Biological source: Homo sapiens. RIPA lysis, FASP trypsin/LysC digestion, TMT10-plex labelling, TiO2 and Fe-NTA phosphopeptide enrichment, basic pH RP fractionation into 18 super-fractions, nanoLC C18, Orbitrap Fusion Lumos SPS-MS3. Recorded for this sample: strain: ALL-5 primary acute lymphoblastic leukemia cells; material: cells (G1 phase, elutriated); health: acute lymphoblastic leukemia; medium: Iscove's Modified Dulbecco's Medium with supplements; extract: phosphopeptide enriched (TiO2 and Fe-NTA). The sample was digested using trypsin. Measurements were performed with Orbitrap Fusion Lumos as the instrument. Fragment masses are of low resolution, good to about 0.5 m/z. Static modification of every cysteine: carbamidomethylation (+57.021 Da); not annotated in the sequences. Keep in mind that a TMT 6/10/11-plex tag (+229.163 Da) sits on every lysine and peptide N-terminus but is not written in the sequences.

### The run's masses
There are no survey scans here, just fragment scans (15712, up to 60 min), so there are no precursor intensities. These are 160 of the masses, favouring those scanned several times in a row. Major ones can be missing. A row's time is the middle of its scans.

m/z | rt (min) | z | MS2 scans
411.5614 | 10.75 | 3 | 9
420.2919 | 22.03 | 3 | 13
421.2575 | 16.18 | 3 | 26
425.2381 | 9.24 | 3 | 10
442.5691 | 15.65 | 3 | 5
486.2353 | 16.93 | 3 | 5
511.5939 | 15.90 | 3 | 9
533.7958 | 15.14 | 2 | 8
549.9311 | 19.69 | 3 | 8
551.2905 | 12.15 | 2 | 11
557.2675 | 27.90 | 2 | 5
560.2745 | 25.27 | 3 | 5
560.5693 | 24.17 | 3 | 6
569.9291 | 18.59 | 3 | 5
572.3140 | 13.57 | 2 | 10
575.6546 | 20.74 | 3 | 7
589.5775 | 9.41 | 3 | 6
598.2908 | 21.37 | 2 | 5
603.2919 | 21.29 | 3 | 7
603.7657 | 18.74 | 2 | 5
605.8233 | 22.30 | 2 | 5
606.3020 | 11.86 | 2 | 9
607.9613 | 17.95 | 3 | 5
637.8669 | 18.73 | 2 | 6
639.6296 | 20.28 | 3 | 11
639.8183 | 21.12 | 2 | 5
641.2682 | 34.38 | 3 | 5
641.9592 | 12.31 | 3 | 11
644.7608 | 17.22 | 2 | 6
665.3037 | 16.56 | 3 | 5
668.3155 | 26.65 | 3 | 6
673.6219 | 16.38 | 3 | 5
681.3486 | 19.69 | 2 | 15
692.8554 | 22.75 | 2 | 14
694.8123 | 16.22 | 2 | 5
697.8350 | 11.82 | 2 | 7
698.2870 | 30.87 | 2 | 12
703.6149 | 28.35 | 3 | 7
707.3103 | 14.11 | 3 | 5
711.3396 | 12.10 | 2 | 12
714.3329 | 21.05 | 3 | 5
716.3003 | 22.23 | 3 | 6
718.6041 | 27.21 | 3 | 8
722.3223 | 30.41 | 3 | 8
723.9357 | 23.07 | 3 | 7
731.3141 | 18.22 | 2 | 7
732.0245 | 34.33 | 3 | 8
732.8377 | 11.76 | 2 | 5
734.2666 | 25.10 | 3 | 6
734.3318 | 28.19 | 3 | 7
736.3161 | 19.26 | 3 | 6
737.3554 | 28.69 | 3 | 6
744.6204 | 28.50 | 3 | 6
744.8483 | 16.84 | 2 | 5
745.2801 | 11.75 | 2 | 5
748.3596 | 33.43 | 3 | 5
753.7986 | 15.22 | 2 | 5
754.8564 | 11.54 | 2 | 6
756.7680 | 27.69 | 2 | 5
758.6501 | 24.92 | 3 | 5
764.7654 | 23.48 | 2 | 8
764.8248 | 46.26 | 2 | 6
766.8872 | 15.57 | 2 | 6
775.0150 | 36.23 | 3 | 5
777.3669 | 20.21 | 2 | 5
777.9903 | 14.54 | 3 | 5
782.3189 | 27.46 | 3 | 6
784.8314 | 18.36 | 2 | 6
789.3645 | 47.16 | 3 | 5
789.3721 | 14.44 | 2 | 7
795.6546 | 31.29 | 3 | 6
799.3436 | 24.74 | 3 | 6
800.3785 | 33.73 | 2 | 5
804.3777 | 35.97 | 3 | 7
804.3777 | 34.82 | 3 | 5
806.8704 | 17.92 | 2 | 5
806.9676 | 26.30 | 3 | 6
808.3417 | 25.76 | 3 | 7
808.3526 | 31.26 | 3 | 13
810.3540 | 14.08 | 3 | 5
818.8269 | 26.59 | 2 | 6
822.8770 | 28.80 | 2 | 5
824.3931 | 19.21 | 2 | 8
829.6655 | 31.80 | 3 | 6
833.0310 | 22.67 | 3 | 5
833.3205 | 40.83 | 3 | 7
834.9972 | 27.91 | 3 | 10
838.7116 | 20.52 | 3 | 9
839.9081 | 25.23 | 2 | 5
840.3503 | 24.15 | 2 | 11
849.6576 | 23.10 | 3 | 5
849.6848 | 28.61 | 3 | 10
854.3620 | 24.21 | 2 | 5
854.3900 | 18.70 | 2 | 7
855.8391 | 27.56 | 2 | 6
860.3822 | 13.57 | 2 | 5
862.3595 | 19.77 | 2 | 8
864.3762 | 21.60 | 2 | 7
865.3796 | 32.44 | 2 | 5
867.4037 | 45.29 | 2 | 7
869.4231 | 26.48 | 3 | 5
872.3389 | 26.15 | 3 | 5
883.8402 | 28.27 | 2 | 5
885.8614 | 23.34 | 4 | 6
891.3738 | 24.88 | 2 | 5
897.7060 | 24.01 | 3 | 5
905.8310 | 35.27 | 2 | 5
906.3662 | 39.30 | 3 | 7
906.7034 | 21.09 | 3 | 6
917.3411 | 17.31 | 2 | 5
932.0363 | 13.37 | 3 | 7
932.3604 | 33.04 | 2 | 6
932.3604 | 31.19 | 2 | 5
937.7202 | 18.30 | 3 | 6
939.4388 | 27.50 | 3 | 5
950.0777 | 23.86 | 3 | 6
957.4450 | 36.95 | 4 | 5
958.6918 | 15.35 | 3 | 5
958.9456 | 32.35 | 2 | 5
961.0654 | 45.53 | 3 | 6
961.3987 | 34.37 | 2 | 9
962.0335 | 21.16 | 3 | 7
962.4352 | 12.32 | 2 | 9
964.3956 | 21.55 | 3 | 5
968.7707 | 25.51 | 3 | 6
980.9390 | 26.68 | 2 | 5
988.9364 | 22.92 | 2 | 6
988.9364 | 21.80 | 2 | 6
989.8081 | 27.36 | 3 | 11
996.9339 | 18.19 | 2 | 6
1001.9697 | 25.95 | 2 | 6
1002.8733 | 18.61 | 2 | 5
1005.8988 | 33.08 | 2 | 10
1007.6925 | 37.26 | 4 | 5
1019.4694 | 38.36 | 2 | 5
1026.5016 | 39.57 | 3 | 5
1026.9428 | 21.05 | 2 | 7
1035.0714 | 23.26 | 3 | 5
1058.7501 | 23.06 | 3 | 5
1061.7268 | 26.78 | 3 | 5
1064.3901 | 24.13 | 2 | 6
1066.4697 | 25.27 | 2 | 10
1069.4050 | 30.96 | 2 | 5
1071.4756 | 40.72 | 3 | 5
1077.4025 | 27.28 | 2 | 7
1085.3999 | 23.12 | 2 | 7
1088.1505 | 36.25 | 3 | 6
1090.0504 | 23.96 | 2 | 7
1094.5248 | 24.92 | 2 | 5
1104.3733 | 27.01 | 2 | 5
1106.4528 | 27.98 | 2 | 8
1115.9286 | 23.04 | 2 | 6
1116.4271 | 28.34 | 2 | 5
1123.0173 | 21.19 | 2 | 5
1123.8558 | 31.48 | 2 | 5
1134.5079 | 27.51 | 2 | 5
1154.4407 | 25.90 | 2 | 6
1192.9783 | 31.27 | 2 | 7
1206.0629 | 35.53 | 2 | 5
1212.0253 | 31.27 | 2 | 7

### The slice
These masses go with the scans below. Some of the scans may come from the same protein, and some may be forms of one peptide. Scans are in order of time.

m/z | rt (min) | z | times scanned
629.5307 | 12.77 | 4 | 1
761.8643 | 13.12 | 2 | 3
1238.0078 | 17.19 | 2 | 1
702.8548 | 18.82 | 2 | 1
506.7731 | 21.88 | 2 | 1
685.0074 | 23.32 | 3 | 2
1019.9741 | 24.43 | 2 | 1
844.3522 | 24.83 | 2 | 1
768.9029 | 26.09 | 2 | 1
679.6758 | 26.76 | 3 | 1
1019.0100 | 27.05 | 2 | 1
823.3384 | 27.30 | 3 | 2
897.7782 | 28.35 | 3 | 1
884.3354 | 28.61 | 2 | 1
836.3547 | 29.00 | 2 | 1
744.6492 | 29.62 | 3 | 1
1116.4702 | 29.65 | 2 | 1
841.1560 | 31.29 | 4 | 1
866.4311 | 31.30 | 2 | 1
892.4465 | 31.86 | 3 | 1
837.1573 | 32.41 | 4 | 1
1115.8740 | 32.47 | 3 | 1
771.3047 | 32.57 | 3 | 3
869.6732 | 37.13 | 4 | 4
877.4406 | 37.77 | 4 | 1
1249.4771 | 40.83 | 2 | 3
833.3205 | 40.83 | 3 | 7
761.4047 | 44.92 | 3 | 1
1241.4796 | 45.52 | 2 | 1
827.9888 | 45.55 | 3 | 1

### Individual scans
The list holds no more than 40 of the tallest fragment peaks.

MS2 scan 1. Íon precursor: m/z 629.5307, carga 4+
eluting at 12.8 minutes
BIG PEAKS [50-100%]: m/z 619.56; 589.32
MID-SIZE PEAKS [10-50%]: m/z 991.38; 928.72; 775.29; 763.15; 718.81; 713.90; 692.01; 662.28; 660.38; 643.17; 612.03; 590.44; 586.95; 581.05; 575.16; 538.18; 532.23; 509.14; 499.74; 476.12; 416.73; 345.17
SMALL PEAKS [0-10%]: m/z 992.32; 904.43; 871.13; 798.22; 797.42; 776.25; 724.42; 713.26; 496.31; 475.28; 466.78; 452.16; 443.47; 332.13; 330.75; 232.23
Proposed peptide: DERSDS(ph)RAQAVSEDAGGNEGR (0.85) or DERS(ph)DSRAQAVSEDAGGNEGR (0.10)
From: Eukaryotic translation initiation factor 3 subunit B (EIF3B, P55884)
Ion assignments, taking the likeliest candidate:
  232.23 y(2)
  475.28 y(4)
  532.23 y(5)
  589.32 y(6)
  660.38 y(7)
  330.75 y(7)^2+
  775.29 y(8)
  904.43 y(9)
  991.38 y(10)
  496.31 y(10)^2+
  724.42 y(20)^3+
  345.17 b(1)
  416.73 b(5)^2+
  713.26 b(10)^2+
  476.12 b(10)^3+
  763.15 b(11)^2+
  509.14 b(11)^3+
  538.18 b(12)^3+
  871.13 b(13)^2+
  928.72 b(14)^2+
  619.56 b(14)^3+
  643.17 b(15)^3+
  662.28 b(16)^3+
  797.42 b(12)-H2O^2+
  581.05 y(12)^2+ or b(13)^3+
  590.44 y(6) iso1
  776.25 y(8) iso1

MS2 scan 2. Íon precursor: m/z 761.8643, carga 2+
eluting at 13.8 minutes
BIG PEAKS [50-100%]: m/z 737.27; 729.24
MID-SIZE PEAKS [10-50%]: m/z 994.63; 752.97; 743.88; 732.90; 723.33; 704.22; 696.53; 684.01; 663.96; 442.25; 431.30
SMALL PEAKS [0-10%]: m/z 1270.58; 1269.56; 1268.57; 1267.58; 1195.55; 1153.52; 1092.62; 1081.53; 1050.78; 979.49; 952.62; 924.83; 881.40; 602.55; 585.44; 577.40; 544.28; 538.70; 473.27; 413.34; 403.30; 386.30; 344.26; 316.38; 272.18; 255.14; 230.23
Proposed peptide: NSPGS(ph)QVASNPR (0.99)
From: 5'-3' exoribonuclease 2 (XRN2, Q9H0D6)
Ion assignments:
  272.18 y(2)
  386.30 y(3)
  473.27 y(4)
  544.28 y(5)
  1092.62 y(10)
  344.26 b(1)
  431.30 b(2)
  585.44 b(4)
  979.49 b(7)
  255.14 y(2)-NH3
  994.63 y(10)-H3PO4
  1081.53 y(11)-H3PO4
  413.34 b(2)-H2O
  881.40 b(7)-H3PO4
  952.62 b(8)-H3PO4
  1153.52 b(10)-H3PO4
  316.38 a(1)
  403.30 a(2)
  752.97 prec-H2O^2+

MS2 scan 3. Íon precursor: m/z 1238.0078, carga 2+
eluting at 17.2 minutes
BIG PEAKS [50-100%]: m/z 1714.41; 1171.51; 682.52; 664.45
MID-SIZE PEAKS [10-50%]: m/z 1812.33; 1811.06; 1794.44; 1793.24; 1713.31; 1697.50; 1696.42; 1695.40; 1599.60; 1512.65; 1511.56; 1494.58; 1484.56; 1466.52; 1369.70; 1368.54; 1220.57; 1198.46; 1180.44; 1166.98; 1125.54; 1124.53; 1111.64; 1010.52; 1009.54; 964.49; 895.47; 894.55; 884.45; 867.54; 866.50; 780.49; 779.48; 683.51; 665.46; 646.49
Proposed peptide: HSLDS(ph)DEEEDDDDGGSSK (0.70) or HS(ph)LDSDEEEDDDDGGSSK (0.20)
From: CD2 antigen cytoplasmic tail-binding protein 2 (CD2BP2, O95400)
Ion assignments, taking the likeliest candidate:
  664.45 y(5)
  779.48 y(6)
  894.55 y(7)
  1009.54 y(8)
  1511.56 y(12)
  682.52 b(4)
  964.49 b(6)
  1466.52 b(10)
  646.49 y(5)-H2O
  1494.58 y(12)-NH3
  866.50 b(6)-H3PO4
  1368.54 b(10)-H3PO4
  1124.53 y(9) or b(8)-H3PO4
  665.46 y(5) iso1
  683.51 b(4) iso1
  780.49 y(6) iso1
  867.54 b(6)-H3PO4 iso1
  895.47 y(7) iso1
  1010.52 y(8) iso1

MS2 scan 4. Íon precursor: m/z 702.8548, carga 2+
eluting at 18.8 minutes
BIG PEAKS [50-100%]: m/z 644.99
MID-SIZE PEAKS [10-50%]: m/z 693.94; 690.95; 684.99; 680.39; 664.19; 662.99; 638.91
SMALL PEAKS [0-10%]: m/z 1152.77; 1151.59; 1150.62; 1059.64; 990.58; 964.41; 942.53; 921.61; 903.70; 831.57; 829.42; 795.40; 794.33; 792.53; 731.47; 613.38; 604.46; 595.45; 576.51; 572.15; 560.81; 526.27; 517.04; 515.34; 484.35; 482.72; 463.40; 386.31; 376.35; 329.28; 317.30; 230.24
Proposed peptide: SS(ph)ESELSK (0.90) or S(ph)SESELSK (0.05)
From: Centrosomal protein of 170 kDa (CEP170, Q5SW79)
Ion assignments, taking the likeliest candidate:
  376.35 y(1)
  463.40 y(2)
  576.51 y(3)
  792.53 y(5)
  921.61 y(6)
  317.30 b(1)
  484.35 b(2)
  613.38 b(3)
  829.42 b(5)
  942.53 b(6)
  903.70 y(6)-H2O
  990.58 y(7)-H3PO4
  386.31 b(2)-H3PO4
  515.34 b(3)-H3PO4
  595.45 b(3)-H2O
  731.47 b(5)-H3PO4
  693.94 prec-H2O^2+

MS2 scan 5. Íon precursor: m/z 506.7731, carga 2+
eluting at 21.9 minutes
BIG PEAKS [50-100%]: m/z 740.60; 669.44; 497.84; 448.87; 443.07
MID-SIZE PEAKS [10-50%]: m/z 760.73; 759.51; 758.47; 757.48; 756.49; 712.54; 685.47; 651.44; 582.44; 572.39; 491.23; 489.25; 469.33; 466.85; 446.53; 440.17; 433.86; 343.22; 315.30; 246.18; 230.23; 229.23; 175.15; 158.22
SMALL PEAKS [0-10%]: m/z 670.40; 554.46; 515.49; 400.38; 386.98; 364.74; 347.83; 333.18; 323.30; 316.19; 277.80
Proposed peptide: LGS(ph)LSAR (0.98)
From: Centrosomal protein of 170 kDa (CEP170, Q5SW79) (or a close relative)
Ion assignments:
  175.15 y(1)
  246.18 y(2)
  333.18 y(3)
  446.53 y(4)
  343.22 b(1)
  400.38 b(2)
  158.22 y(1)-NH3
  229.23 y(2)-NH3
  515.49 y(5)-H3PO4
  572.39 y(6)-H3PO4
  469.33 b(3)-H3PO4
  582.44 b(4)-H3PO4
  669.44 b(5)-H3PO4
  740.60 b(6)-H3PO4
  315.30 a(1)
  497.84 prec-H2O^2+

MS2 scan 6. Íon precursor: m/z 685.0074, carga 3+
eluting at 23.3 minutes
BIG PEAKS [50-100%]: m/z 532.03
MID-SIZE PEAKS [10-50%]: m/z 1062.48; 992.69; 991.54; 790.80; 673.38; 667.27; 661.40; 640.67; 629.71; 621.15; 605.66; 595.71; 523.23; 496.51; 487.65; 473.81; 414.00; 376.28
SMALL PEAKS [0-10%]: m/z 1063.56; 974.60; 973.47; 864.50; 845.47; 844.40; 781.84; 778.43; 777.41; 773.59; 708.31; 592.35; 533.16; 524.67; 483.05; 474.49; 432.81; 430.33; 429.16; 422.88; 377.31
Proposed peptide: LQSAGSAM(ox)PTSS(ph)SFK (0.55) or LQSAGSAM(ox)PTSSS(ph)FK (0.40)
From: Centrosomal protein of 170 kDa (CEP170, Q5SW79)
Ion assignments, taking the likeliest candidate:
  376.28 y(1)
  523.23 y(2)
  777.41 y(4)
  864.50 y(5)
  432.81 y(5)^2+
  1062.48 y(7)
  532.03 y(7)^2+
  605.66 y(8)^2+
  640.67 y(9)^2+
  773.59 b(6)
  844.40 b(7)
  422.88 b(7)^2+
  991.54 b(8)
  496.51 b(8)^2+
  595.71 b(10)^2+
  414.00 b(7)-H2O^2+
  973.47 b(8)-H2O
  673.38 b(12)-H3PO4^2+
  790.80 b(14)-H3PO4^2+
  377.31 y(1) iso1
  778.43 y(4) iso1
  845.47 b(7) iso1
  992.69 b(8) iso1
  1063.56 y(7) iso1

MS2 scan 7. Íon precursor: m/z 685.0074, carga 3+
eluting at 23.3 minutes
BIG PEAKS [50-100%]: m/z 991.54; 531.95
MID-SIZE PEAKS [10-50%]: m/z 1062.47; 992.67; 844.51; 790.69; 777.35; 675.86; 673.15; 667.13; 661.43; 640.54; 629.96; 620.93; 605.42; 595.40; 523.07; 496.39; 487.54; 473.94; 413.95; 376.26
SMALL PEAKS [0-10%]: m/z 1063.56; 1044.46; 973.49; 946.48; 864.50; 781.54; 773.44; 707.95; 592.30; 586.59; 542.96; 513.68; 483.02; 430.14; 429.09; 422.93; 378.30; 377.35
Proposed peptide: LQSAGSAM(ox)PTSSS(ph)FK (0.50) or LQSAGSAM(ox)PTSS(ph)SFK (0.40) or LQSAGSAM(ox)PTS(ph)SSFK (0.05)
From: Centrosomal protein of 170 kDa (CEP170, Q5SW79)
Ion assignments, taking the likeliest candidate:
  376.26 y(1)
  777.35 y(4)
  864.50 y(5)
  1062.47 y(7)
  531.95 y(7)^2+
  605.42 y(8)^2+
  640.54 y(9)^2+
  773.44 b(6)
  844.51 b(7)
  422.93 b(7)^2+
  991.54 b(8)
  496.39 b(8)^2+
  595.40 b(10)^2+
  592.30 y(3)-H3PO4
  1044.46 y(7)-H2O
  413.95 b(7)-H2O^2+
  973.49 b(8)-H2O
  487.54 b(8)-H2O^2+
  586.59 b(10)-H2O^2+
  629.96 b(11)-H2O^2+
  790.69 b(14)-H3PO4^2+
  483.02 y(7)-H3PO4^2+ or y(6)^2+
  377.35 y(1) iso1
  992.67 b(8) iso1
  1063.56 y(7) iso1

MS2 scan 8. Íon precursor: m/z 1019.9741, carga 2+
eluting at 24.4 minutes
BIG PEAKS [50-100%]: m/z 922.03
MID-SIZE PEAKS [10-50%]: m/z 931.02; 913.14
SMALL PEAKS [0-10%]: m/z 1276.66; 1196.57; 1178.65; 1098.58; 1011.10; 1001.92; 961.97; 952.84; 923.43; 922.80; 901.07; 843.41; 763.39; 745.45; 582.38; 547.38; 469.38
Proposed peptide: LGS(ph)LSARSDS(ph)EATISR (0.30) or LGS(ph)LS(ph)ARSDSEATISR (0.20) or LGS(ph)LSARSDSEATIS(ph)R (0.10) or LGS(ph)LSARS(ph)DSEATISR (0.10) or other (0.30)
From: Centrosomal protein of 170 kDa (CEP170, Q5SW79), if the peptide is right
Ion assignments, taking the likeliest candidate:
  547.38 y(5)
  843.41 y(7)
  1196.57 b(9)
  745.45 y(7)-H3PO4
  469.38 b(3)-H3PO4
  582.38 b(4)-H3PO4
  1098.58 b(9)-H3PO4
  1178.65 b(9)-H2O

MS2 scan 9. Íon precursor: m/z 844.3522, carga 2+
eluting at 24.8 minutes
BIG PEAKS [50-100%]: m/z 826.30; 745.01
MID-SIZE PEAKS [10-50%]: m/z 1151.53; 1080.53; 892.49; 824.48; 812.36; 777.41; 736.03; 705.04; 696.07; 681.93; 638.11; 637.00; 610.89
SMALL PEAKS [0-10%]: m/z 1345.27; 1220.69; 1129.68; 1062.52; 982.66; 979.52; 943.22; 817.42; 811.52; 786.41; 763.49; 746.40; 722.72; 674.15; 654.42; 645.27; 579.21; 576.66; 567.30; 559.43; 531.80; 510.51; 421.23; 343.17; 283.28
Proposed peptide: ISEDAM(ox)STAS(ph)STY (0.50) or ISEDAM(ox)STASS(ph)TY (0.40)
From: Serine/threonine-protein phosphatase 4 regulatory subunit 1 (PPP4R1, Q8TF05)
Ion assignments, taking the likeliest candidate:
  283.28 y(2)
  943.22 y(8)
  1345.27 y(12)
  343.17 b(1)
  559.43 b(3)
  674.15 b(4)
  745.01 b(5)
  892.49 b(6)
  979.52 b(7)
  1080.53 b(8)
  1151.53 b(9)
  1062.52 b(8)-H2O
  1220.69 b(10)-H3PO4

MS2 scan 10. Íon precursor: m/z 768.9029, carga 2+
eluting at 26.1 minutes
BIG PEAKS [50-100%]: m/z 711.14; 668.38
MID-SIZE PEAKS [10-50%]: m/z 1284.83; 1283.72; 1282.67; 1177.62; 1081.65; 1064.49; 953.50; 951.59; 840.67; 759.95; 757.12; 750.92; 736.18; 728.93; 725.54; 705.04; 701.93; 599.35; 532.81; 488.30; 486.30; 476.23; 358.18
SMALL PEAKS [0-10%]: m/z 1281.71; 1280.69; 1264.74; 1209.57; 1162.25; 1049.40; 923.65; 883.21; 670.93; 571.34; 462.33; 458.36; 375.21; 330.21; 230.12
Proposed peptide: QQIS(ph)GPELLSR (0.99)
From: E3 ubiquitin-protein ligase RLIM (RLIM, Q9NVW2)
Ion assignments:
  375.21 y(3)
  488.30 y(4)
  358.18 b(1)
  486.30 b(2)
  599.35 b(3)
  1049.40 b(7)
  840.67 y(8)-H3PO4
  953.50 y(9)-H3PO4
  1081.65 y(10)-H3PO4
  668.38 b(4)-H3PO4
  725.54 b(5)-H3PO4
  951.59 b(7)-H3PO4
  1064.49 b(8)-H3PO4
  1177.62 b(9)-H3PO4
  1264.74 b(10)-H3PO4
  330.21 a(1)
  458.36 a(2)
  571.34 a(3)
  759.95 prec-H2O^2+

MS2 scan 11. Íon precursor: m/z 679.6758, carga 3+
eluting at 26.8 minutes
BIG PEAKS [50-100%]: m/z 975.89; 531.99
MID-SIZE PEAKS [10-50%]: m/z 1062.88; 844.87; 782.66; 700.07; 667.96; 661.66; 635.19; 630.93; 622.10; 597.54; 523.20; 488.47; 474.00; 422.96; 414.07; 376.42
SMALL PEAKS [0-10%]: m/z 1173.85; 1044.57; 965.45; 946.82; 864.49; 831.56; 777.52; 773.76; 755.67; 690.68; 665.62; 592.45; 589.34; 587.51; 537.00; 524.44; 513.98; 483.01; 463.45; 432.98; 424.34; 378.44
Proposed peptide: LQSAGSAMPTSSS(ph)FK (0.75) or LQSAGSAMPTSS(ph)SFK (0.20)
From: Centrosomal protein of 170 kDa (CEP170, Q5SW79)
Ion assignments, taking the likeliest candidate:
  376.42 y(1)
  690.68 y(3)
  777.52 y(4)
  432.98 y(5)^2+
  1062.88 y(7)
  531.99 y(7)^2+
  597.54 y(8)^2+
  773.76 b(6)
  844.87 b(7)
  422.96 b(7)^2+
  975.89 b(8)
  488.47 b(8)^2+
  537.00 b(9)^2+
  1173.85 b(10)
  587.51 b(10)^2+
  630.93 b(11)^2+
  483.01 y(7)-H3PO4^2+
  755.67 b(6)-H2O
  414.07 b(7)-H2O^2+
  622.10 b(11)-H2O^2+
  665.62 b(12)-H2O^2+
  782.66 b(14)-H3PO4^2+

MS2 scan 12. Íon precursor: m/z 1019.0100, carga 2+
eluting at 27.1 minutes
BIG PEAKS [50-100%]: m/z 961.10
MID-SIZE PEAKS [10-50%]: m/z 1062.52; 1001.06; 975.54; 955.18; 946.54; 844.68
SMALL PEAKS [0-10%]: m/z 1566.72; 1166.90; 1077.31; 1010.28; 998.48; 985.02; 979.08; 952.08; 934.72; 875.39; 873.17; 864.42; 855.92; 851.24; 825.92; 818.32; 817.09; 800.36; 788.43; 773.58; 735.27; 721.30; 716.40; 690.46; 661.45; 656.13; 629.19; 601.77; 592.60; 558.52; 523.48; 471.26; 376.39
Proposed peptide: LQSAGSAMPTSSS(ph)FK (0.75) or LQSAGSAMPTS(ph)SSFK (0.10) or LQSAGSAMPTSS(ph)SFK (0.10)
From: Centrosomal protein of 170 kDa (CEP170, Q5SW79)
Ion assignments, taking the likeliest candidate:
  376.39 y(1)
  523.48 y(2)
  690.46 y(3)
  864.42 y(5)
  1062.52 y(7)
  1566.72 y(13)
  471.26 b(2)
  558.52 b(3)
  773.58 b(6)
  844.68 b(7)
  975.54 b(8)
  592.60 y(3)-H3PO4
  1166.90 y(9)-H3PO4
  656.13 y(11)-H3PO4^2+
  735.27 y(13)-H3PO4^2+
  1010.28 prec-H2O^2+

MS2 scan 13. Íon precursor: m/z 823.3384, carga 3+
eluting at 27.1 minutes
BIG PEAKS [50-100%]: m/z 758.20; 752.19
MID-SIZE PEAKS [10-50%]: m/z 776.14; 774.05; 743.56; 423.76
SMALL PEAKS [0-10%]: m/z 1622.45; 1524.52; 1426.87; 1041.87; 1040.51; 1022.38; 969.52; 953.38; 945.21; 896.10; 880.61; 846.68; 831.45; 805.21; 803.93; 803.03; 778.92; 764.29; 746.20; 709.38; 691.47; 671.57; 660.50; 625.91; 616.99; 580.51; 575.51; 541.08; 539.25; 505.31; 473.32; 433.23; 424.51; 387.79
Proposed peptide: RFPTDYAS(ph)TS(ph)EDEFGSNR (0.75) or RFPTDYAS(ph)T(ph)SEDEFGSNR (0.15) or RFPTDYAST(ph)S(ph)EDEFGSNR (0.05)
From: Centrosomal protein of 170 kDa (CEP170, Q5SW79)
Ion assignments, taking the likeliest candidate:
  433.23 y(4)
  580.51 y(5)
  709.38 y(6)
  953.38 y(8)
  1622.45 y(13)
  846.68 b(5)
  423.76 b(5)^2+
  541.08 b(7)^2+
  758.20 b(10)^2+
  880.61 b(12)^2+
  945.21 b(13)^2+
  1022.38 y(9)-H3PO4
  1524.52 y(13)-H3PO4
  803.03 y(13)-H2O^2+
  575.51 b(8)-H3PO4^2+
  625.91 b(9)-H3PO4^2+
  774.05 b(11)-H3PO4^2+
  831.45 b(12)-H3PO4^2+
  896.10 b(13)-H3PO4^2+
  969.52 b(14)-H3PO4^2+

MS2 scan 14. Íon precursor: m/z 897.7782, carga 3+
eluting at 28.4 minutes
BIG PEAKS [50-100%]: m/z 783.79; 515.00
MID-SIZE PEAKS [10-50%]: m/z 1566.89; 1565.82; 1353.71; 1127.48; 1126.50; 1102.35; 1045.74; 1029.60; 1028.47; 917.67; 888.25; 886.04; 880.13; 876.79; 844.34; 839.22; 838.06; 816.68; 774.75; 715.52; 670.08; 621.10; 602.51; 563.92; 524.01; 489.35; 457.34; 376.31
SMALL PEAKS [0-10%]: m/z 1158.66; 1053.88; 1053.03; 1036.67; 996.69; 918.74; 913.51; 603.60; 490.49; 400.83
Proposed peptide: ERS(ph)ESLDPDSSM(ox)DTTLILK (0.80) or ERSES(ph)LDPDSSM(ox)DTTLILK (0.15)
From: Centrosomal protein of 170 kDa (CEP170, Q5SW79)
Ion assignments, taking the likeliest candidate:
  376.31 y(1)
  489.35 y(2)
  602.51 y(3)
  715.52 y(4)
  816.68 y(5)
  917.67 y(6)
  1353.71 y(10)
  1565.82 y(12)
  783.79 y(12)^2+
  1126.50 b(7)
  563.92 b(7)^2+
  670.08 b(9)^2+
  1045.74 b(16)^2+
  1102.35 b(17)^2+
  1158.66 b(18)^2+
  400.83 b(5)-H3PO4^2+
  913.51 b(6)-H3PO4
  457.34 b(6)-H3PO4^2+
  1028.47 b(7)-H3PO4
  515.00 b(7)-H3PO4^2+
  621.10 b(9)-H3PO4^2+
  839.22 b(13)-H3PO4^2+
  1036.67 b(16)-H2O^2+
  1053.03 b(17)-H3PO4^2+
  996.69 b(16)-H3PO4^2+ or y(16)-H2O^2+
  490.49 y(2) iso1
  603.60 y(3) iso1
  918.74 y(6) iso1
  1029.60 b(7)-H3PO4 iso1
  1127.48 b(7) iso1
  1566.89 y(12) iso1

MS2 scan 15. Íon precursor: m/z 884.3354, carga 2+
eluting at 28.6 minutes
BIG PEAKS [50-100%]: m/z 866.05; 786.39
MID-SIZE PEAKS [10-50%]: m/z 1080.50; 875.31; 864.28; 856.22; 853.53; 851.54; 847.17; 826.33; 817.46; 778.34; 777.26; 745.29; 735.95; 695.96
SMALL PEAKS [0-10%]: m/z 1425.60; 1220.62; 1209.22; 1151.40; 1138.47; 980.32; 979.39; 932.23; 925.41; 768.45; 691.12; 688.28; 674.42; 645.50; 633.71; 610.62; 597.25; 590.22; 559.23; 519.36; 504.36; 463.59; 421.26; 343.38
Proposed peptide: ISEDAM(ox)STAS(ph)S(ph)TY (0.50) or ISEDAM(ox)STAS(ph)ST(ph)Y (0.30) or ISEDAM(ox)STAS(ph)STY(ph) (0.10) or ISEDAM(ox)STASS(ph)T(ph)Y (0.05)
From: Serine/threonine-protein phosphatase 4 regulatory subunit 1 (PPP4R1, Q8TF05)
Ion assignments, taking the likeliest candidate:
  688.28 y(5)
  1209.22 y(10)
  343.38 b(1)
  559.23 b(3)
  674.42 b(4)
  745.29 b(5)
  979.39 b(7)
  1080.50 b(8)
  1151.40 b(9)
  590.22 y(5)-H3PO4
  691.12 y(6)-H3PO4
  925.41 y(8)-H3PO4
  1220.62 b(10)-H3PO4
  864.28 a(6)
  875.31 prec-H2O^2+
  980.32 b(7) iso1

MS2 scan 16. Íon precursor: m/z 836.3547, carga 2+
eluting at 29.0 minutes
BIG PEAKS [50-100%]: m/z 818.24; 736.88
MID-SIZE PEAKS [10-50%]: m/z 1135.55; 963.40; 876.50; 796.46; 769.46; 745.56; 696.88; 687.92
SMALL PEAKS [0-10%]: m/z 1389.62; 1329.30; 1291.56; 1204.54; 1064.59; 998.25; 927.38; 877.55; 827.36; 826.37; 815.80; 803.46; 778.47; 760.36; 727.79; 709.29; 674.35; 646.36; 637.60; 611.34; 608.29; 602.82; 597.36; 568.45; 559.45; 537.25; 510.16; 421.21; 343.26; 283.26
Proposed peptide: ISEDAMSTAS(ph)STY (0.90) or ISEDAMSTASS(ph)TY (0.05)
From: Serine/threonine-protein phosphatase 4 regulatory subunit 1 (PPP4R1, Q8TF05)
Ion assignments, taking the likeliest candidate:
  283.26 y(2)
  537.25 y(4)
  608.29 y(5)
  709.29 y(6)
  796.46 y(7)
  927.38 y(8)
  998.25 y(9)
  343.26 b(1)
  559.45 b(3)
  674.35 b(4)
  745.56 b(5)
  876.50 b(6)
  963.40 b(7)
  1064.59 b(8)
  1135.55 b(9)
  1389.62 b(11)
  510.16 y(5)-H3PO4
  611.34 y(6)-H3PO4
  778.47 y(7)-H2O
  1204.54 b(10)-H3PO4
  1291.56 b(11)-H3PO4
  646.36 a(4)
  827.36 prec-H2O^2+
  877.55 b(6) iso1

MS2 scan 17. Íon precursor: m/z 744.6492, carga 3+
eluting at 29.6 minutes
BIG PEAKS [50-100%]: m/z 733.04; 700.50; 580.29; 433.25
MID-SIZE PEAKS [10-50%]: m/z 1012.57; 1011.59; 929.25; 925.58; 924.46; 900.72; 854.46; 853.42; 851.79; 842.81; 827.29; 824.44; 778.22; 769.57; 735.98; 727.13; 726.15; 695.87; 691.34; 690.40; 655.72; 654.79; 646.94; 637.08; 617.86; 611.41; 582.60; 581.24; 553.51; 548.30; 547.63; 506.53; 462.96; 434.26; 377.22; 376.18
Proposed peptide: FPTDYASTS(ph)EDEFGSNR (0.50) or FPTDYAST(ph)SEDEFGSNR (0.35) or FPTDYAS(ph)TSEDEFGSNR (0.10)
From: Centrosomal protein of 170 kDa (CEP170, Q5SW79)
Ion assignments, taking the likeliest candidate:
  376.18 y(3)
  433.25 y(4)
  580.29 y(5)
  824.44 y(7)
  611.41 y(10)^2+
  654.79 y(11)^2+
  377.22 b(1)
  853.42 b(5)
  924.46 b(6)
  1011.59 b(7)
  827.29 b(12)^2+
  900.72 b(13)^2+
  691.34 y(6)-H2O
  695.87 b(10)-H2O^2+
  690.40 b(4) or y(12)^2+
  434.26 y(4) iso1
  581.24 y(5) iso1
  854.46 b(5) iso1
  925.58 b(6) iso1
  1012.57 b(7) iso1

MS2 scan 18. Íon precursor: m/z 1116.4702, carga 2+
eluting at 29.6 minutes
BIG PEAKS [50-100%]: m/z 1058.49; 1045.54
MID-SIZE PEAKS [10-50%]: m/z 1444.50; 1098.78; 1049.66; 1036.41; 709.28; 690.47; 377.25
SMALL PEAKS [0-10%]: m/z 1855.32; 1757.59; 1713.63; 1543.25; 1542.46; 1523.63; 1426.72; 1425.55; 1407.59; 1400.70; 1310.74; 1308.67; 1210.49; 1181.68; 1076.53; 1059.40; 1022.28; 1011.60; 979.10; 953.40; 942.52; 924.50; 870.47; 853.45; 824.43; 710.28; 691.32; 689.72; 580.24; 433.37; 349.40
Proposed peptide: FPTDYASTS(ph)EDEFGSNR (0.85) or FPTDYAST(ph)SEDEFGSNR (0.10)
From: Centrosomal protein of 170 kDa (CEP170, Q5SW79)
Ion assignments, taking the likeliest candidate:
  433.37 y(4)
  580.24 y(5)
  709.28 y(6)
  824.43 y(7)
  953.40 y(8)
  1308.67 y(11)
  1542.46 y(13)
  377.25 b(1)
  853.45 b(5)
  924.50 b(6)
  1011.60 b(7)
  1523.63 b(11)
  1022.28 y(9)-H3PO4
  1210.49 y(11)-H3PO4
  1444.50 y(13)-H3PO4
  1757.59 y(16)-H3PO4
  1181.68 b(9)-H3PO4
  1310.74 b(10)-H3PO4
  1425.55 b(11)-H3PO4
  349.40 a(1)
  690.47 b(4) or y(12)^2+
  710.28 y(6) iso1

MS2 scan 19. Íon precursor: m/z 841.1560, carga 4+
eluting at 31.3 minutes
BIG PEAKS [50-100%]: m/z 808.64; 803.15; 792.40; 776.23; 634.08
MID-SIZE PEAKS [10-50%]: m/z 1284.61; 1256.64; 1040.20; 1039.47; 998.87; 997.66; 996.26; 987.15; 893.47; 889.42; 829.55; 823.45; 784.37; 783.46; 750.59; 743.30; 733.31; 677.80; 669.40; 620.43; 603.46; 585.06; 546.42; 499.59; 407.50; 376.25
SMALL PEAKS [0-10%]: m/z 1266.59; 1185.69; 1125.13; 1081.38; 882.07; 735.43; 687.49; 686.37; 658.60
Proposed peptide: M(ox)QNNSS(ph)PSISPNTSFTSDGSPSPLGGIK (0.60) or M(ox)QNNS(ph)SPSISPNTSFTSDGSPSPLGGIK (0.15) or M(ox)QNNSSPSIS(ph)PNTSFTSDGSPSPLGGIK (0.05) or M(ox)QNNSSPS(ph)ISPNTSFTSDGSPSPLGGIK (0.05) or other (0.15)
From: 5'-3' exoribonuclease 2 (XRN2, Q9H0D6)
Ion assignments, taking the likeliest candidate:
  376.25 y(1)
  546.42 y(3)
  603.46 y(4)
  407.50 y(6)^2+
  997.66 y(8)
  499.59 y(8)^2+
  1256.64 y(11)
  996.26 y(18)^2+
  1039.47 y(19)^2+
  733.31 b(4)
  1284.61 b(9)
  987.15 y(18)-H2O^2+
  889.42 b(6)-H3PO4

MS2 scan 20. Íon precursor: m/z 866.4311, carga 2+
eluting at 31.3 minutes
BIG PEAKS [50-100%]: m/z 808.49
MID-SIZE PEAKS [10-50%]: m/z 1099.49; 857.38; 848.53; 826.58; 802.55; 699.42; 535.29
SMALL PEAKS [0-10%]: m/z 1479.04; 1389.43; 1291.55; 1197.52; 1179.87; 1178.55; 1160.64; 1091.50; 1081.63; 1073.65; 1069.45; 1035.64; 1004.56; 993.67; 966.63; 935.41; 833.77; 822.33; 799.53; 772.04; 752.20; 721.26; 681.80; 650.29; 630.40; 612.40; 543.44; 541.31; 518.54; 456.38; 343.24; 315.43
Proposed peptide: LLSSS(ph)LTADCSLR (0.90) or LLSS(ph)SLTADCSLR (0.05)
From: N-alpha-acetyltransferase 30 (NAA30, Q147X3)
Ion assignments, taking the likeliest candidate:
  535.29 y(4)
  650.29 y(5)
  721.26 y(6)
  822.33 y(7)
  935.41 y(8)
  343.24 b(1)
  456.38 b(2)
  543.44 b(3)
  630.40 b(4)
  1197.52 b(9)
  1004.56 y(9)-H3PO4
  1091.50 y(10)-H3PO4
  1178.55 y(11)-H3PO4
  1291.55 y(12)-H3PO4
  612.40 b(4)-H2O
  699.42 b(5)-H3PO4
  1099.49 b(9)-H3PO4
  857.38 prec-H2O^2+

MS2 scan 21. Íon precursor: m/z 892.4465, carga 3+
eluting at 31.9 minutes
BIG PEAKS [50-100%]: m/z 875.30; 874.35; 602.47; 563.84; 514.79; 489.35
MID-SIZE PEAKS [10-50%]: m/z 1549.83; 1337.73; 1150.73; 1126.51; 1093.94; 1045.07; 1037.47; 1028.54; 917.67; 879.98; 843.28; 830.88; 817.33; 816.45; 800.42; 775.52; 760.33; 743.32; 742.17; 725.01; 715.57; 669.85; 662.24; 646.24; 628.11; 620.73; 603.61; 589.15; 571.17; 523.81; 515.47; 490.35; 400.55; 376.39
Proposed peptide: ERS(ph)ESLDPDSSMDTTLILK (0.85) or ERSES(ph)LDPDSSMDTTLILK (0.15)
From: Centrosomal protein of 170 kDa (CEP170, Q5SW79)
Ion assignments, taking the likeliest candidate:
  376.39 y(1)
  489.35 y(2)
  602.47 y(3)
  715.57 y(4)
  816.45 y(5)
  917.67 y(6)
  1337.73 y(10)
  1549.83 y(12)
  775.52 y(12)^2+
  1126.51 b(7)
  879.98 b(13)^2+
  1037.47 b(16)^2+
  1093.94 b(17)^2+
  1150.73 b(18)^2+
  800.42 b(5)-H3PO4
  1028.54 b(7)-H3PO4
  514.79 b(7)-H3PO4^2+
  620.73 b(9)-H3PO4^2+
  830.88 b(13)-H3PO4^2+
  1045.07 b(17)-H3PO4^2+
  669.85 b(9)^2+ or y(10)^2+
  490.35 y(2) iso1
  603.61 y(3) iso1
  817.33 y(5) iso1

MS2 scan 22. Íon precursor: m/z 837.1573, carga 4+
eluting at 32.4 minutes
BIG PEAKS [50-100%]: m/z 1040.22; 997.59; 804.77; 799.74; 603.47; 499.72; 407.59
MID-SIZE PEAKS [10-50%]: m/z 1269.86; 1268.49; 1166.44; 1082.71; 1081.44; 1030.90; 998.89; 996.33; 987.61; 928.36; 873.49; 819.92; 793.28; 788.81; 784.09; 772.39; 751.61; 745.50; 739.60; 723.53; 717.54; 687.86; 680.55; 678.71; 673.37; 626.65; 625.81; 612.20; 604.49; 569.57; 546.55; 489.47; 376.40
Proposed peptide: MQNNSS(ph)PSISPNTSFTSDGSPSPLGGIK (0.45) or MQNNSSPSIS(ph)PNTSFTSDGSPSPLGGIK (0.15) or MQNNS(ph)SPSISPNTSFTSDGSPSPLGGIK (0.10) or MQNNSSPS(ph)ISPNTSFTSDGSPSPLGGIK (0.10) or other (0.20)
From: 5'-3' exoribonuclease 2 (XRN2, Q9H0D6), if the peptide is right
Ion assignments, taking the likeliest candidate:
  376.40 y(1)
  546.55 y(3)
  407.59 y(6)^2+
  997.59 y(8)
  499.72 y(8)^2+
  996.33 y(18)^2+
  717.54 b(4)
  1268.49 b(9)
  873.49 b(6)-H3PO4
  1082.71 b(19)-H3PO4^2+
  489.47 y(2) or b(2)
  603.47 y(4) or b(3)

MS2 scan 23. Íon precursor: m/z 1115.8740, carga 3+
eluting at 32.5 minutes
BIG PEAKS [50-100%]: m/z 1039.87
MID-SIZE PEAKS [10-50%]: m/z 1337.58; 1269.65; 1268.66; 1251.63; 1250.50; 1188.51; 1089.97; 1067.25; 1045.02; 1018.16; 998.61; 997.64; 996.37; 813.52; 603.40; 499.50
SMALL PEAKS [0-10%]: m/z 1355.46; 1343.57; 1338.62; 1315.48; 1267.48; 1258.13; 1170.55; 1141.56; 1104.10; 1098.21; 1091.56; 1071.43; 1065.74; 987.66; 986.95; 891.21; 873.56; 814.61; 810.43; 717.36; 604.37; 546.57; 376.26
Proposed peptide: MQNNSS(ph)PSISPNTSFTSDGSPSPLGGIK (0.40) or MQNNSSPSIS(ph)PNTSFTSDGSPSPLGGIK (0.20) or MQNNSSPS(ph)ISPNTSFTSDGSPSPLGGIK (0.10) or MQNNS(ph)SPSISPNTSFTSDGSPSPLGGIK (0.10) or other (0.20)
From: 5'-3' exoribonuclease 2 (XRN2, Q9H0D6), if the peptide is right
Ion assignments, taking the likeliest candidate:
  376.26 y(1)
  546.57 y(3)
  603.40 y(4)
  813.52 y(6)
  997.64 y(8)
  499.50 y(8)^2+
  1141.56 y(10)
  1039.87 y(19)^2+
  1188.51 y(22)^2+
  717.36 b(4)
  1268.66 b(9)
  1355.46 b(10)
  986.95 y(18)-H2O^2+
  1170.55 b(9)-H3PO4
  1250.50 b(9)-H2O
  1337.58 b(10)-H2O
  1258.13 b(22)-H2O^2+
  996.37 b(17)-H3PO4^2+ or y(18)^2+
  604.37 y(4) iso1
  814.61 y(6) iso1
  998.61 y(8) iso1
  1251.63 b(9)-H2O iso1
  1269.65 b(9) iso1

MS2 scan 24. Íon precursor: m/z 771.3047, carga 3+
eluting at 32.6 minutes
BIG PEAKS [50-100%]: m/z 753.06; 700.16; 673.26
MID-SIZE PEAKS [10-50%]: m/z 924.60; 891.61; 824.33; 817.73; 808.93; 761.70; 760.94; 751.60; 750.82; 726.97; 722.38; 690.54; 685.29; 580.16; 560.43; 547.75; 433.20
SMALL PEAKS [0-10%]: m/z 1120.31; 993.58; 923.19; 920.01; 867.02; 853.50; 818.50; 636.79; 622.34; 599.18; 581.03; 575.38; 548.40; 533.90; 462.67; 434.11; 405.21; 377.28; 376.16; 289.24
Against scan 18, the neutral mass is about 79.97 Da heavier. The peaks in common include that scan's b(1), b(5), b(6), y(4), y(5) and y(7).
Proposed peptide: FPTDYAS(ph)TS(ph)EDEFGSNR (0.65) or FPTDYAST(ph)S(ph)EDEFGSNR (0.25) or FPTDYAS(ph)T(ph)SEDEFGSNR (0.10)
From: Centrosomal protein of 170 kDa (CEP170, Q5SW79)
Ion assignments, taking the likeliest candidate:
  289.24 y(2)
  376.16 y(3)
  433.20 y(4)
  580.16 y(5)
  824.33 y(7)
  1120.31 y(9)
  377.28 b(1)
  575.38 b(3)
  690.54 b(4)
  853.50 b(5)
  924.60 b(6)
  867.02 b(12)^2+
  993.58 b(7)-H3PO4
  547.75 b(8)-H3PO4^2+
  753.06 b(11)-H3PO4^2+
  817.73 b(12)-H3PO4^2+
  891.61 b(13)-H3PO4^2+
  434.11 y(4) iso1
  581.03 y(5) iso1

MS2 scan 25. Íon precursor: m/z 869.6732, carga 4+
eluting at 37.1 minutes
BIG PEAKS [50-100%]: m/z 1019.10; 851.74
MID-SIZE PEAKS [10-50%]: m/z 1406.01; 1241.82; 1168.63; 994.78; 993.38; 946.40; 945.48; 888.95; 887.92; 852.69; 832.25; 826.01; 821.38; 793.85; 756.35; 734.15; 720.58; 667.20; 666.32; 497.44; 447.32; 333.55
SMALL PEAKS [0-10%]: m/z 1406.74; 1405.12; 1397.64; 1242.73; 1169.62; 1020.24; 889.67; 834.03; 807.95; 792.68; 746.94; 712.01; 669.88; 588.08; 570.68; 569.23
Proposed peptide: KTSFDQDS(ph)DVDIFPSDFPTEPPSLPR (0.55) or KTS(ph)FDQDSDVDIFPSDFPTEPPSLPR (0.30) or KT(ph)SFDQDSDVDIFPSDFPTEPPSLPR (0.05)
From: DNA topoisomerase 2-beta (TOP2B, Q02880)
Ion assignments, taking the likeliest candidate:
  569.23 y(5)
  666.32 y(6)
  333.55 y(6)^2+
  993.38 y(9)
  497.44 y(9)^2+
  570.68 y(10)^2+
  720.58 y(13)^2+
  793.85 y(14)^2+
  945.48 b(12)^2+
  1019.10 b(13)^2+
  1168.63 b(16)^2+
  1406.01 b(20)^2+
  1241.82 b(18)-H3PO4^2+
  1405.12 b(21)-H3PO4^2+
  667.20 y(6) iso1

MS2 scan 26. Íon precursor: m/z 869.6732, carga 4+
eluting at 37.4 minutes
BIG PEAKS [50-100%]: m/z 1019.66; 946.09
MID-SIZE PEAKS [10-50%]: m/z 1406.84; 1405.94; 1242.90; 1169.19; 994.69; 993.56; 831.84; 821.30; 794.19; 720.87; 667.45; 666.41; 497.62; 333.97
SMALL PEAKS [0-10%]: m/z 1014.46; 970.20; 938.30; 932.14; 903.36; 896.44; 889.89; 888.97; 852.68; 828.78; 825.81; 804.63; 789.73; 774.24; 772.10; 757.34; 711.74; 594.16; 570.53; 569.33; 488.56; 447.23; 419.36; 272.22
Proposed peptide: KTSFDQDS(ph)DVDIFPSDFPTEPPSLPR (0.35) or KTS(ph)FDQDSDVDIFPSDFPTEPPSLPR (0.35) or KT(ph)SFDQDSDVDIFPSDFPTEPPSLPR (0.10) or KTSFDQDSDVDIFPS(ph)DFPTEPPSLPR (0.05)
From: DNA topoisomerase 2-beta (TOP2B, Q02880)
Ion assignments, taking the likeliest candidate:
  272.22 y(2)
  569.33 y(5)
  666.41 y(6)
  333.97 y(6)^2+
  993.56 y(9)
  497.62 y(9)^2+
  794.19 y(14)^2+
  831.84 b(10)^2+
  888.97 b(11)^2+
  1405.94 b(20)^2+
  970.20 b(13)-H3PO4^2+
  667.45 y(6) iso1
  994.69 y(9) iso1

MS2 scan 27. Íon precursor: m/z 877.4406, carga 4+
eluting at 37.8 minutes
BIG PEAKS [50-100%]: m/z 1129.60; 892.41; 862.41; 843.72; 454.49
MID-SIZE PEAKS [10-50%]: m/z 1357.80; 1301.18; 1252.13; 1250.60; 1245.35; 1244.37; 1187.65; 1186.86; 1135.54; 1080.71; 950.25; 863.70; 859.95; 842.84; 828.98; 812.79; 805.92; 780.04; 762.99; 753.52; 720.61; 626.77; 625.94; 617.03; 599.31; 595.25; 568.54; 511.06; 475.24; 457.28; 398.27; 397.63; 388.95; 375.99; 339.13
Proposed peptide: INHTVILDDPFDDPPDLLIPDRS(ph)PEPTR (0.85) or other (0.15)
From: Peptidyl-prolyl cis-trans isomerase-like 4 (PPIL4, Q8WUA2)
Ion assignments:
  599.31 y(5)
  843.72 y(14)^2+
  892.41 y(15)^2+
  595.25 y(15)^3+
  1080.71 y(18)^2+
  1186.86 y(20)^2+
  1244.37 y(21)^2+
  457.28 b(2)
  397.63 b(5)^2+
  454.49 b(6)^2+
  511.06 b(7)^2+
  1135.54 b(8)
  568.54 b(8)^2+
  1250.60 b(9)
  625.94 b(9)^2+
  805.92 b(12)^2+

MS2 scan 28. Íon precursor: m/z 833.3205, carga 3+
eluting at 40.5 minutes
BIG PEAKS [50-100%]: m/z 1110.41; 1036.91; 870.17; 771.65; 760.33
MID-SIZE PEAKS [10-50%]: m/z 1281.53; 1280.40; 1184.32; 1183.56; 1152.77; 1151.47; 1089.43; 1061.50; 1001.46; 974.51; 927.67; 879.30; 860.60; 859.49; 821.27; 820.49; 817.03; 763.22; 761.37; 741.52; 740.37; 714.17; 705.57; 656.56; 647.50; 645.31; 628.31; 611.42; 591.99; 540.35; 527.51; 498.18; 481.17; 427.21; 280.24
Proposed peptide: YFAES(ph)DEEEDDVDFAM(ox)FN (0.99)
From: DNA topoisomerase 2-beta (TOP2B, Q02880)
Ion assignments:
  280.24 y(2)
  427.21 y(3)
  498.18 y(4)
  645.31 y(5)
  760.33 y(6)
  859.49 y(7)
  974.51 y(8)
  1089.43 y(9)
  540.35 b(2)
  611.42 b(3)
  740.37 b(4)
  1151.47 b(7)
  1280.40 b(8)
  705.57 b(9)^2+
  763.22 b(10)^2+
  820.49 b(11)^2+
  870.17 b(12)^2+
  927.67 b(13)^2+
  1110.41 b(16)^2+
  1183.56 b(17)^2+
  481.17 y(4)-NH3
  628.31 y(5)-NH3
  656.56 b(9)-H3PO4^2+
  714.17 b(10)-H3PO4^2+
  771.65 b(11)-H3PO4^2+
  821.27 b(12)-H3PO4^2+
  761.37 y(6) iso1
  860.60 y(7) iso1
  1281.53 b(8) iso1

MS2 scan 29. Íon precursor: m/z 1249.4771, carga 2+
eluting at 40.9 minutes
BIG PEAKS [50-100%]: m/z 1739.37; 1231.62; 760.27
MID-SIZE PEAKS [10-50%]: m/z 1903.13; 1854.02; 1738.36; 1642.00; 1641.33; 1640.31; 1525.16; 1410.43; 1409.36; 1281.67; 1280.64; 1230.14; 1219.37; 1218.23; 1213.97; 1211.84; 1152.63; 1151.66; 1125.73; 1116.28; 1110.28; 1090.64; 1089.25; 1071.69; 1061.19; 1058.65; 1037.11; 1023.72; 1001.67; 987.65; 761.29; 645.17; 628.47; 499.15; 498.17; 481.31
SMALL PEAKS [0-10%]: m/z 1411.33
Same neutral mass as scan 28, in a different charge state and at about the same time. Recurring here: that scan's b(7), b(8), y(4), y(5), y(6) and y(9).
Proposed peptide: YFAES(ph)DEEEDDVDFAM(ox)FN (0.70) or Y(ph)FAESDEEEDDVDFAM(ox)FN (0.20)
From: DNA topoisomerase 2-beta (TOP2B, Q02880)
Ion assignments, taking the likeliest candidate:
  498.17 y(4)
  645.17 y(5)
  760.27 y(6)
  1089.25 y(9)
  1218.23 y(10)
  1151.66 b(7)
  1280.64 b(8)
  1409.36 b(9)
  1738.36 b(12)
  499.15 y(4) iso1
  761.29 y(6) iso1
  1152.63 b(7) iso1
  1219.37 y(10) iso1
  1281.67 b(8) iso1

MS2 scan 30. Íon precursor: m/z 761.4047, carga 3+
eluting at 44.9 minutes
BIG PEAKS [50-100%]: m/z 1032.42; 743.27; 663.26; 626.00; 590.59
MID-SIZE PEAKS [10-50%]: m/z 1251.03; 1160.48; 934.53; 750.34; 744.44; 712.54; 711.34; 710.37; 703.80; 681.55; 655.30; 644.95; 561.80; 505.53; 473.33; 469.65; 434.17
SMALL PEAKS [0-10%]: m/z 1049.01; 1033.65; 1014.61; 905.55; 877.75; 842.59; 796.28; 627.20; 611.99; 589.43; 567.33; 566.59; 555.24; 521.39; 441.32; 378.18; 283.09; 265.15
Proposed peptide: TPALAALAALGAPGPAPTAASS(ph)P (0.75) or TPALAALAALGAPGPAPTAAS(ph)SP (0.15)
From: Zinc finger protein castor homolog 1 (CASZ1, Q86V15)
Ion assignments, taking the likeliest candidate:
  283.09 y(2)
  441.32 y(4)
  710.37 y(7)
  1032.42 y(11)
  1160.48 y(13)
  434.17 b(7)^2+
  505.53 b(9)^2+
  561.80 b(10)^2+
  590.59 b(11)^2+
  626.00 b(12)^2+
  265.15 y(2)-H2O
  934.53 y(11)-H3PO4
  655.30 a(5)

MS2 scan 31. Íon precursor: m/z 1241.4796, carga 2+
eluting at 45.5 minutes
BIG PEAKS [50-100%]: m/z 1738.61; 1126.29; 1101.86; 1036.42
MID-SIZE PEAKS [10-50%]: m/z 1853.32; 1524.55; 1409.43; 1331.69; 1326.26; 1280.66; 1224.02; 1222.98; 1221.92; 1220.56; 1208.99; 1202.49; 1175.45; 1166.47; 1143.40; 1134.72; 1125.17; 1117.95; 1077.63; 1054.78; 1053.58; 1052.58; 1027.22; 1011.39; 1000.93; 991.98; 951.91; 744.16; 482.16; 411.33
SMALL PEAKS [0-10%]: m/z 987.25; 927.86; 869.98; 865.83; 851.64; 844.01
Relative to scan 28, this peptide measures about 16.00 Da lighter. Recurring here: that scan's b(8). Shifted by that mass: that scan's y(3) to 411.33, y(4) to 482.16, y(6) to 744.16.
Proposed peptide: YFAES(ph)DEEEDDVDFAMFN (0.90)
From: DNA topoisomerase 2-beta (TOP2B, Q02880)
Ion assignments:
  411.33 y(3)
  482.16 y(4)
  744.16 y(6)
  1202.49 y(10)
  1331.69 y(11)
  1280.66 b(8)
  1409.43 b(9)
  1524.55 b(10)
  1738.61 b(12)

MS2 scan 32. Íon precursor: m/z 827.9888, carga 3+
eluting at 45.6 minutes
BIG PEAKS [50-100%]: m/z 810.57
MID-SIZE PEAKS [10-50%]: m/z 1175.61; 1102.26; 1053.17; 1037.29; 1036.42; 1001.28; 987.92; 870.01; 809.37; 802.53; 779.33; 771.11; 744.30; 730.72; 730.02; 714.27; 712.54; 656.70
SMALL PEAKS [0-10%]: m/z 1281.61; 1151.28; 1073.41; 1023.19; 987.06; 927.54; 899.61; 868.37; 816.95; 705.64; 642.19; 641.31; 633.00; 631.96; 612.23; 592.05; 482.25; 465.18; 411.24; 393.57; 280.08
The same neutral mass as scan 31, at another charge and at about the same time. The peaks in common include scan 31's y(3), y(4) and y(6).
Proposed peptide: YFAES(ph)DEEEDDVDFAMFN (0.80) or Y(ph)FAESDEEEDDVDFAMFN (0.05)
From: DNA topoisomerase 2-beta (TOP2B, Q02880)
Ion assignments, taking the likeliest candidate:
  280.08 y(2)
  411.24 y(3)
  482.25 y(4)
  744.30 y(6)
  1073.41 y(9)
  1151.28 b(7)
  705.64 b(9)^2+
  870.01 b(12)^2+
  1001.28 b(14)^2+
  1036.42 b(15)^2+
  1102.26 b(16)^2+
  1175.61 b(17)^2+
  465.18 y(4)-NH3
  612.23 y(5)-NH3
  809.37 b(5)-H3PO4
  656.70 b(9)-H3PO4^2+
  714.27 b(10)-H3PO4^2+
  771.11 b(11)-H3PO4^2+
  1053.17 b(16)-H3PO4^2+

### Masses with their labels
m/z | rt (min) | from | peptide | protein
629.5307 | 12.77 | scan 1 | DERSDS(ph)RAQAVSEDAGGNEGR (site uncertain) | EIF3B
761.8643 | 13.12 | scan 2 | NSPGS(ph)QVASNPR | XRN2
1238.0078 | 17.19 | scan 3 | HSLDS(ph)DEEEDDDDGGSSK (site uncertain) | CD2BP2
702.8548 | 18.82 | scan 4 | SS(ph)ESELSK (site uncertain) | CEP170
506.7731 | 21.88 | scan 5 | LGS(ph)LSAR | CEP170 (or a close relative)
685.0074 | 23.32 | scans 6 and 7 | LQSAGSAM(ox)PTSS(ph)SFK (site uncertain) | CEP170
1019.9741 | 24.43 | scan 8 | LGS(ph)LSARSDS(ph)EATISR (only a guess) | CEP170, if the peptide is right
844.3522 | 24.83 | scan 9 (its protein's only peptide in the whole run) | ISEDAM(ox)STAS(ph)STY (site uncertain) | PPP4R1 (rests on one peptide)
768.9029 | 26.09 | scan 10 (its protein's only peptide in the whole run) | QQIS(ph)GPELLSR | RLIM (rests on one peptide)
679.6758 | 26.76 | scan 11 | LQSAGSAMPTSSS(ph)FK (site uncertain) | CEP170
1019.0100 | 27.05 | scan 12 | LQSAGSAMPTSSS(ph)FK (site uncertain) | CEP170
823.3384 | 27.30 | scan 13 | RFPTDYAS(ph)TS(ph)EDEFGSNR (site uncertain) | CEP170
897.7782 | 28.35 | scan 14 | ERS(ph)ESLDPDSSM(ox)DTTLILK (site uncertain) | CEP170
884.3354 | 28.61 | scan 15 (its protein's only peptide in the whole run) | ISEDAM(ox)STAS(ph)S(ph)TY (site uncertain) | PPP4R1 (rests on one peptide)
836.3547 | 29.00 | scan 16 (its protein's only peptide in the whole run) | ISEDAMSTAS(ph)STY (site uncertain) | PPP4R1 (rests on one peptide)
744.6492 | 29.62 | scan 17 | FPTDYASTS(ph)EDEFGSNR (site uncertain) | CEP170
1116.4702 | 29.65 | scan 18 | FPTDYASTS(ph)EDEFGSNR (site uncertain) | CEP170
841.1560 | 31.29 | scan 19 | M(ox)QNNSS(ph)PSISPNTSFTSDGSPSPLGGIK (site uncertain) | XRN2
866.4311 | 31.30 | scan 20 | LLSSS(ph)LTADCSLR (site uncertain) | NAA30
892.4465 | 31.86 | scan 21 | ERS(ph)ESLDPDSSMDTTLILK (site uncertain) | CEP170
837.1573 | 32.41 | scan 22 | MQNNSS(ph)PSISPNTSFTSDGSPSPLGGIK (only a guess) | XRN2, if the peptide is right
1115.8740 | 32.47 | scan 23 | MQNNSS(ph)PSISPNTSFTSDGSPSPLGGIK (only a guess) | XRN2, if the peptide is right
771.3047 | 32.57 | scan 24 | FPTDYAS(ph)TS(ph)EDEFGSNR (site uncertain) | CEP170
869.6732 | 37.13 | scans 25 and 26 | KTSFDQDS(ph)DVDIFPSDFPTEPPSLPR (site uncertain) | TOP2B
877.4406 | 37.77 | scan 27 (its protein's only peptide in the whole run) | INHTVILDDPFDDPPDLLIPDRS(ph)PEPTR | PPIL4 (rests on one peptide)
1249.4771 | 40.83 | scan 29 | YFAES(ph)DEEEDDVDFAM(ox)FN (site uncertain) | TOP2B
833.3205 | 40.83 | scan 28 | YFAES(ph)DEEEDDVDFAM(ox)FN | TOP2B
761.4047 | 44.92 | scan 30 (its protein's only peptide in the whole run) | TPALAALAALGAPGPAPTAASS(ph)P (site uncertain) | CASZ1 (rests on one peptide)
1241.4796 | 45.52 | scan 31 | YFAES(ph)DEEEDDVDFAMFN | TOP2B
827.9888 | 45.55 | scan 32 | YFAES(ph)DEEEDDVDFAMFN (site uncertain) | TOP2B

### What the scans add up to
- Scans 2 and 19: 2 peptides of 5'-3' exoribonuclease 2 (XRN2, Q9H0D6). These scans cover residues 447-458 and 466-493 of its 950 residues. Scans 22 and 23 may belong here too.
- Scans 4, 5, 6, 7, 11, 12, 13, 14, 17, 18, 21 and 24: 6 peptides of Centrosomal protein of 170 kDa (CEP170, Q5SW79). These scans cover residues 125-132, 877-895, 1158-1164, 1232-1249 and 1268-1282 of its 1584 residues. 1 of the peptides could also come from a close relative. Scan 8 may belong here too.
- Scans 25, 26, 28, 29, 31 and 32: 2 peptides of DNA topoisomerase 2-beta (TOP2B, Q02880). These scans cover residues 1574-1599 and 1609-1626 of its 1626 residues.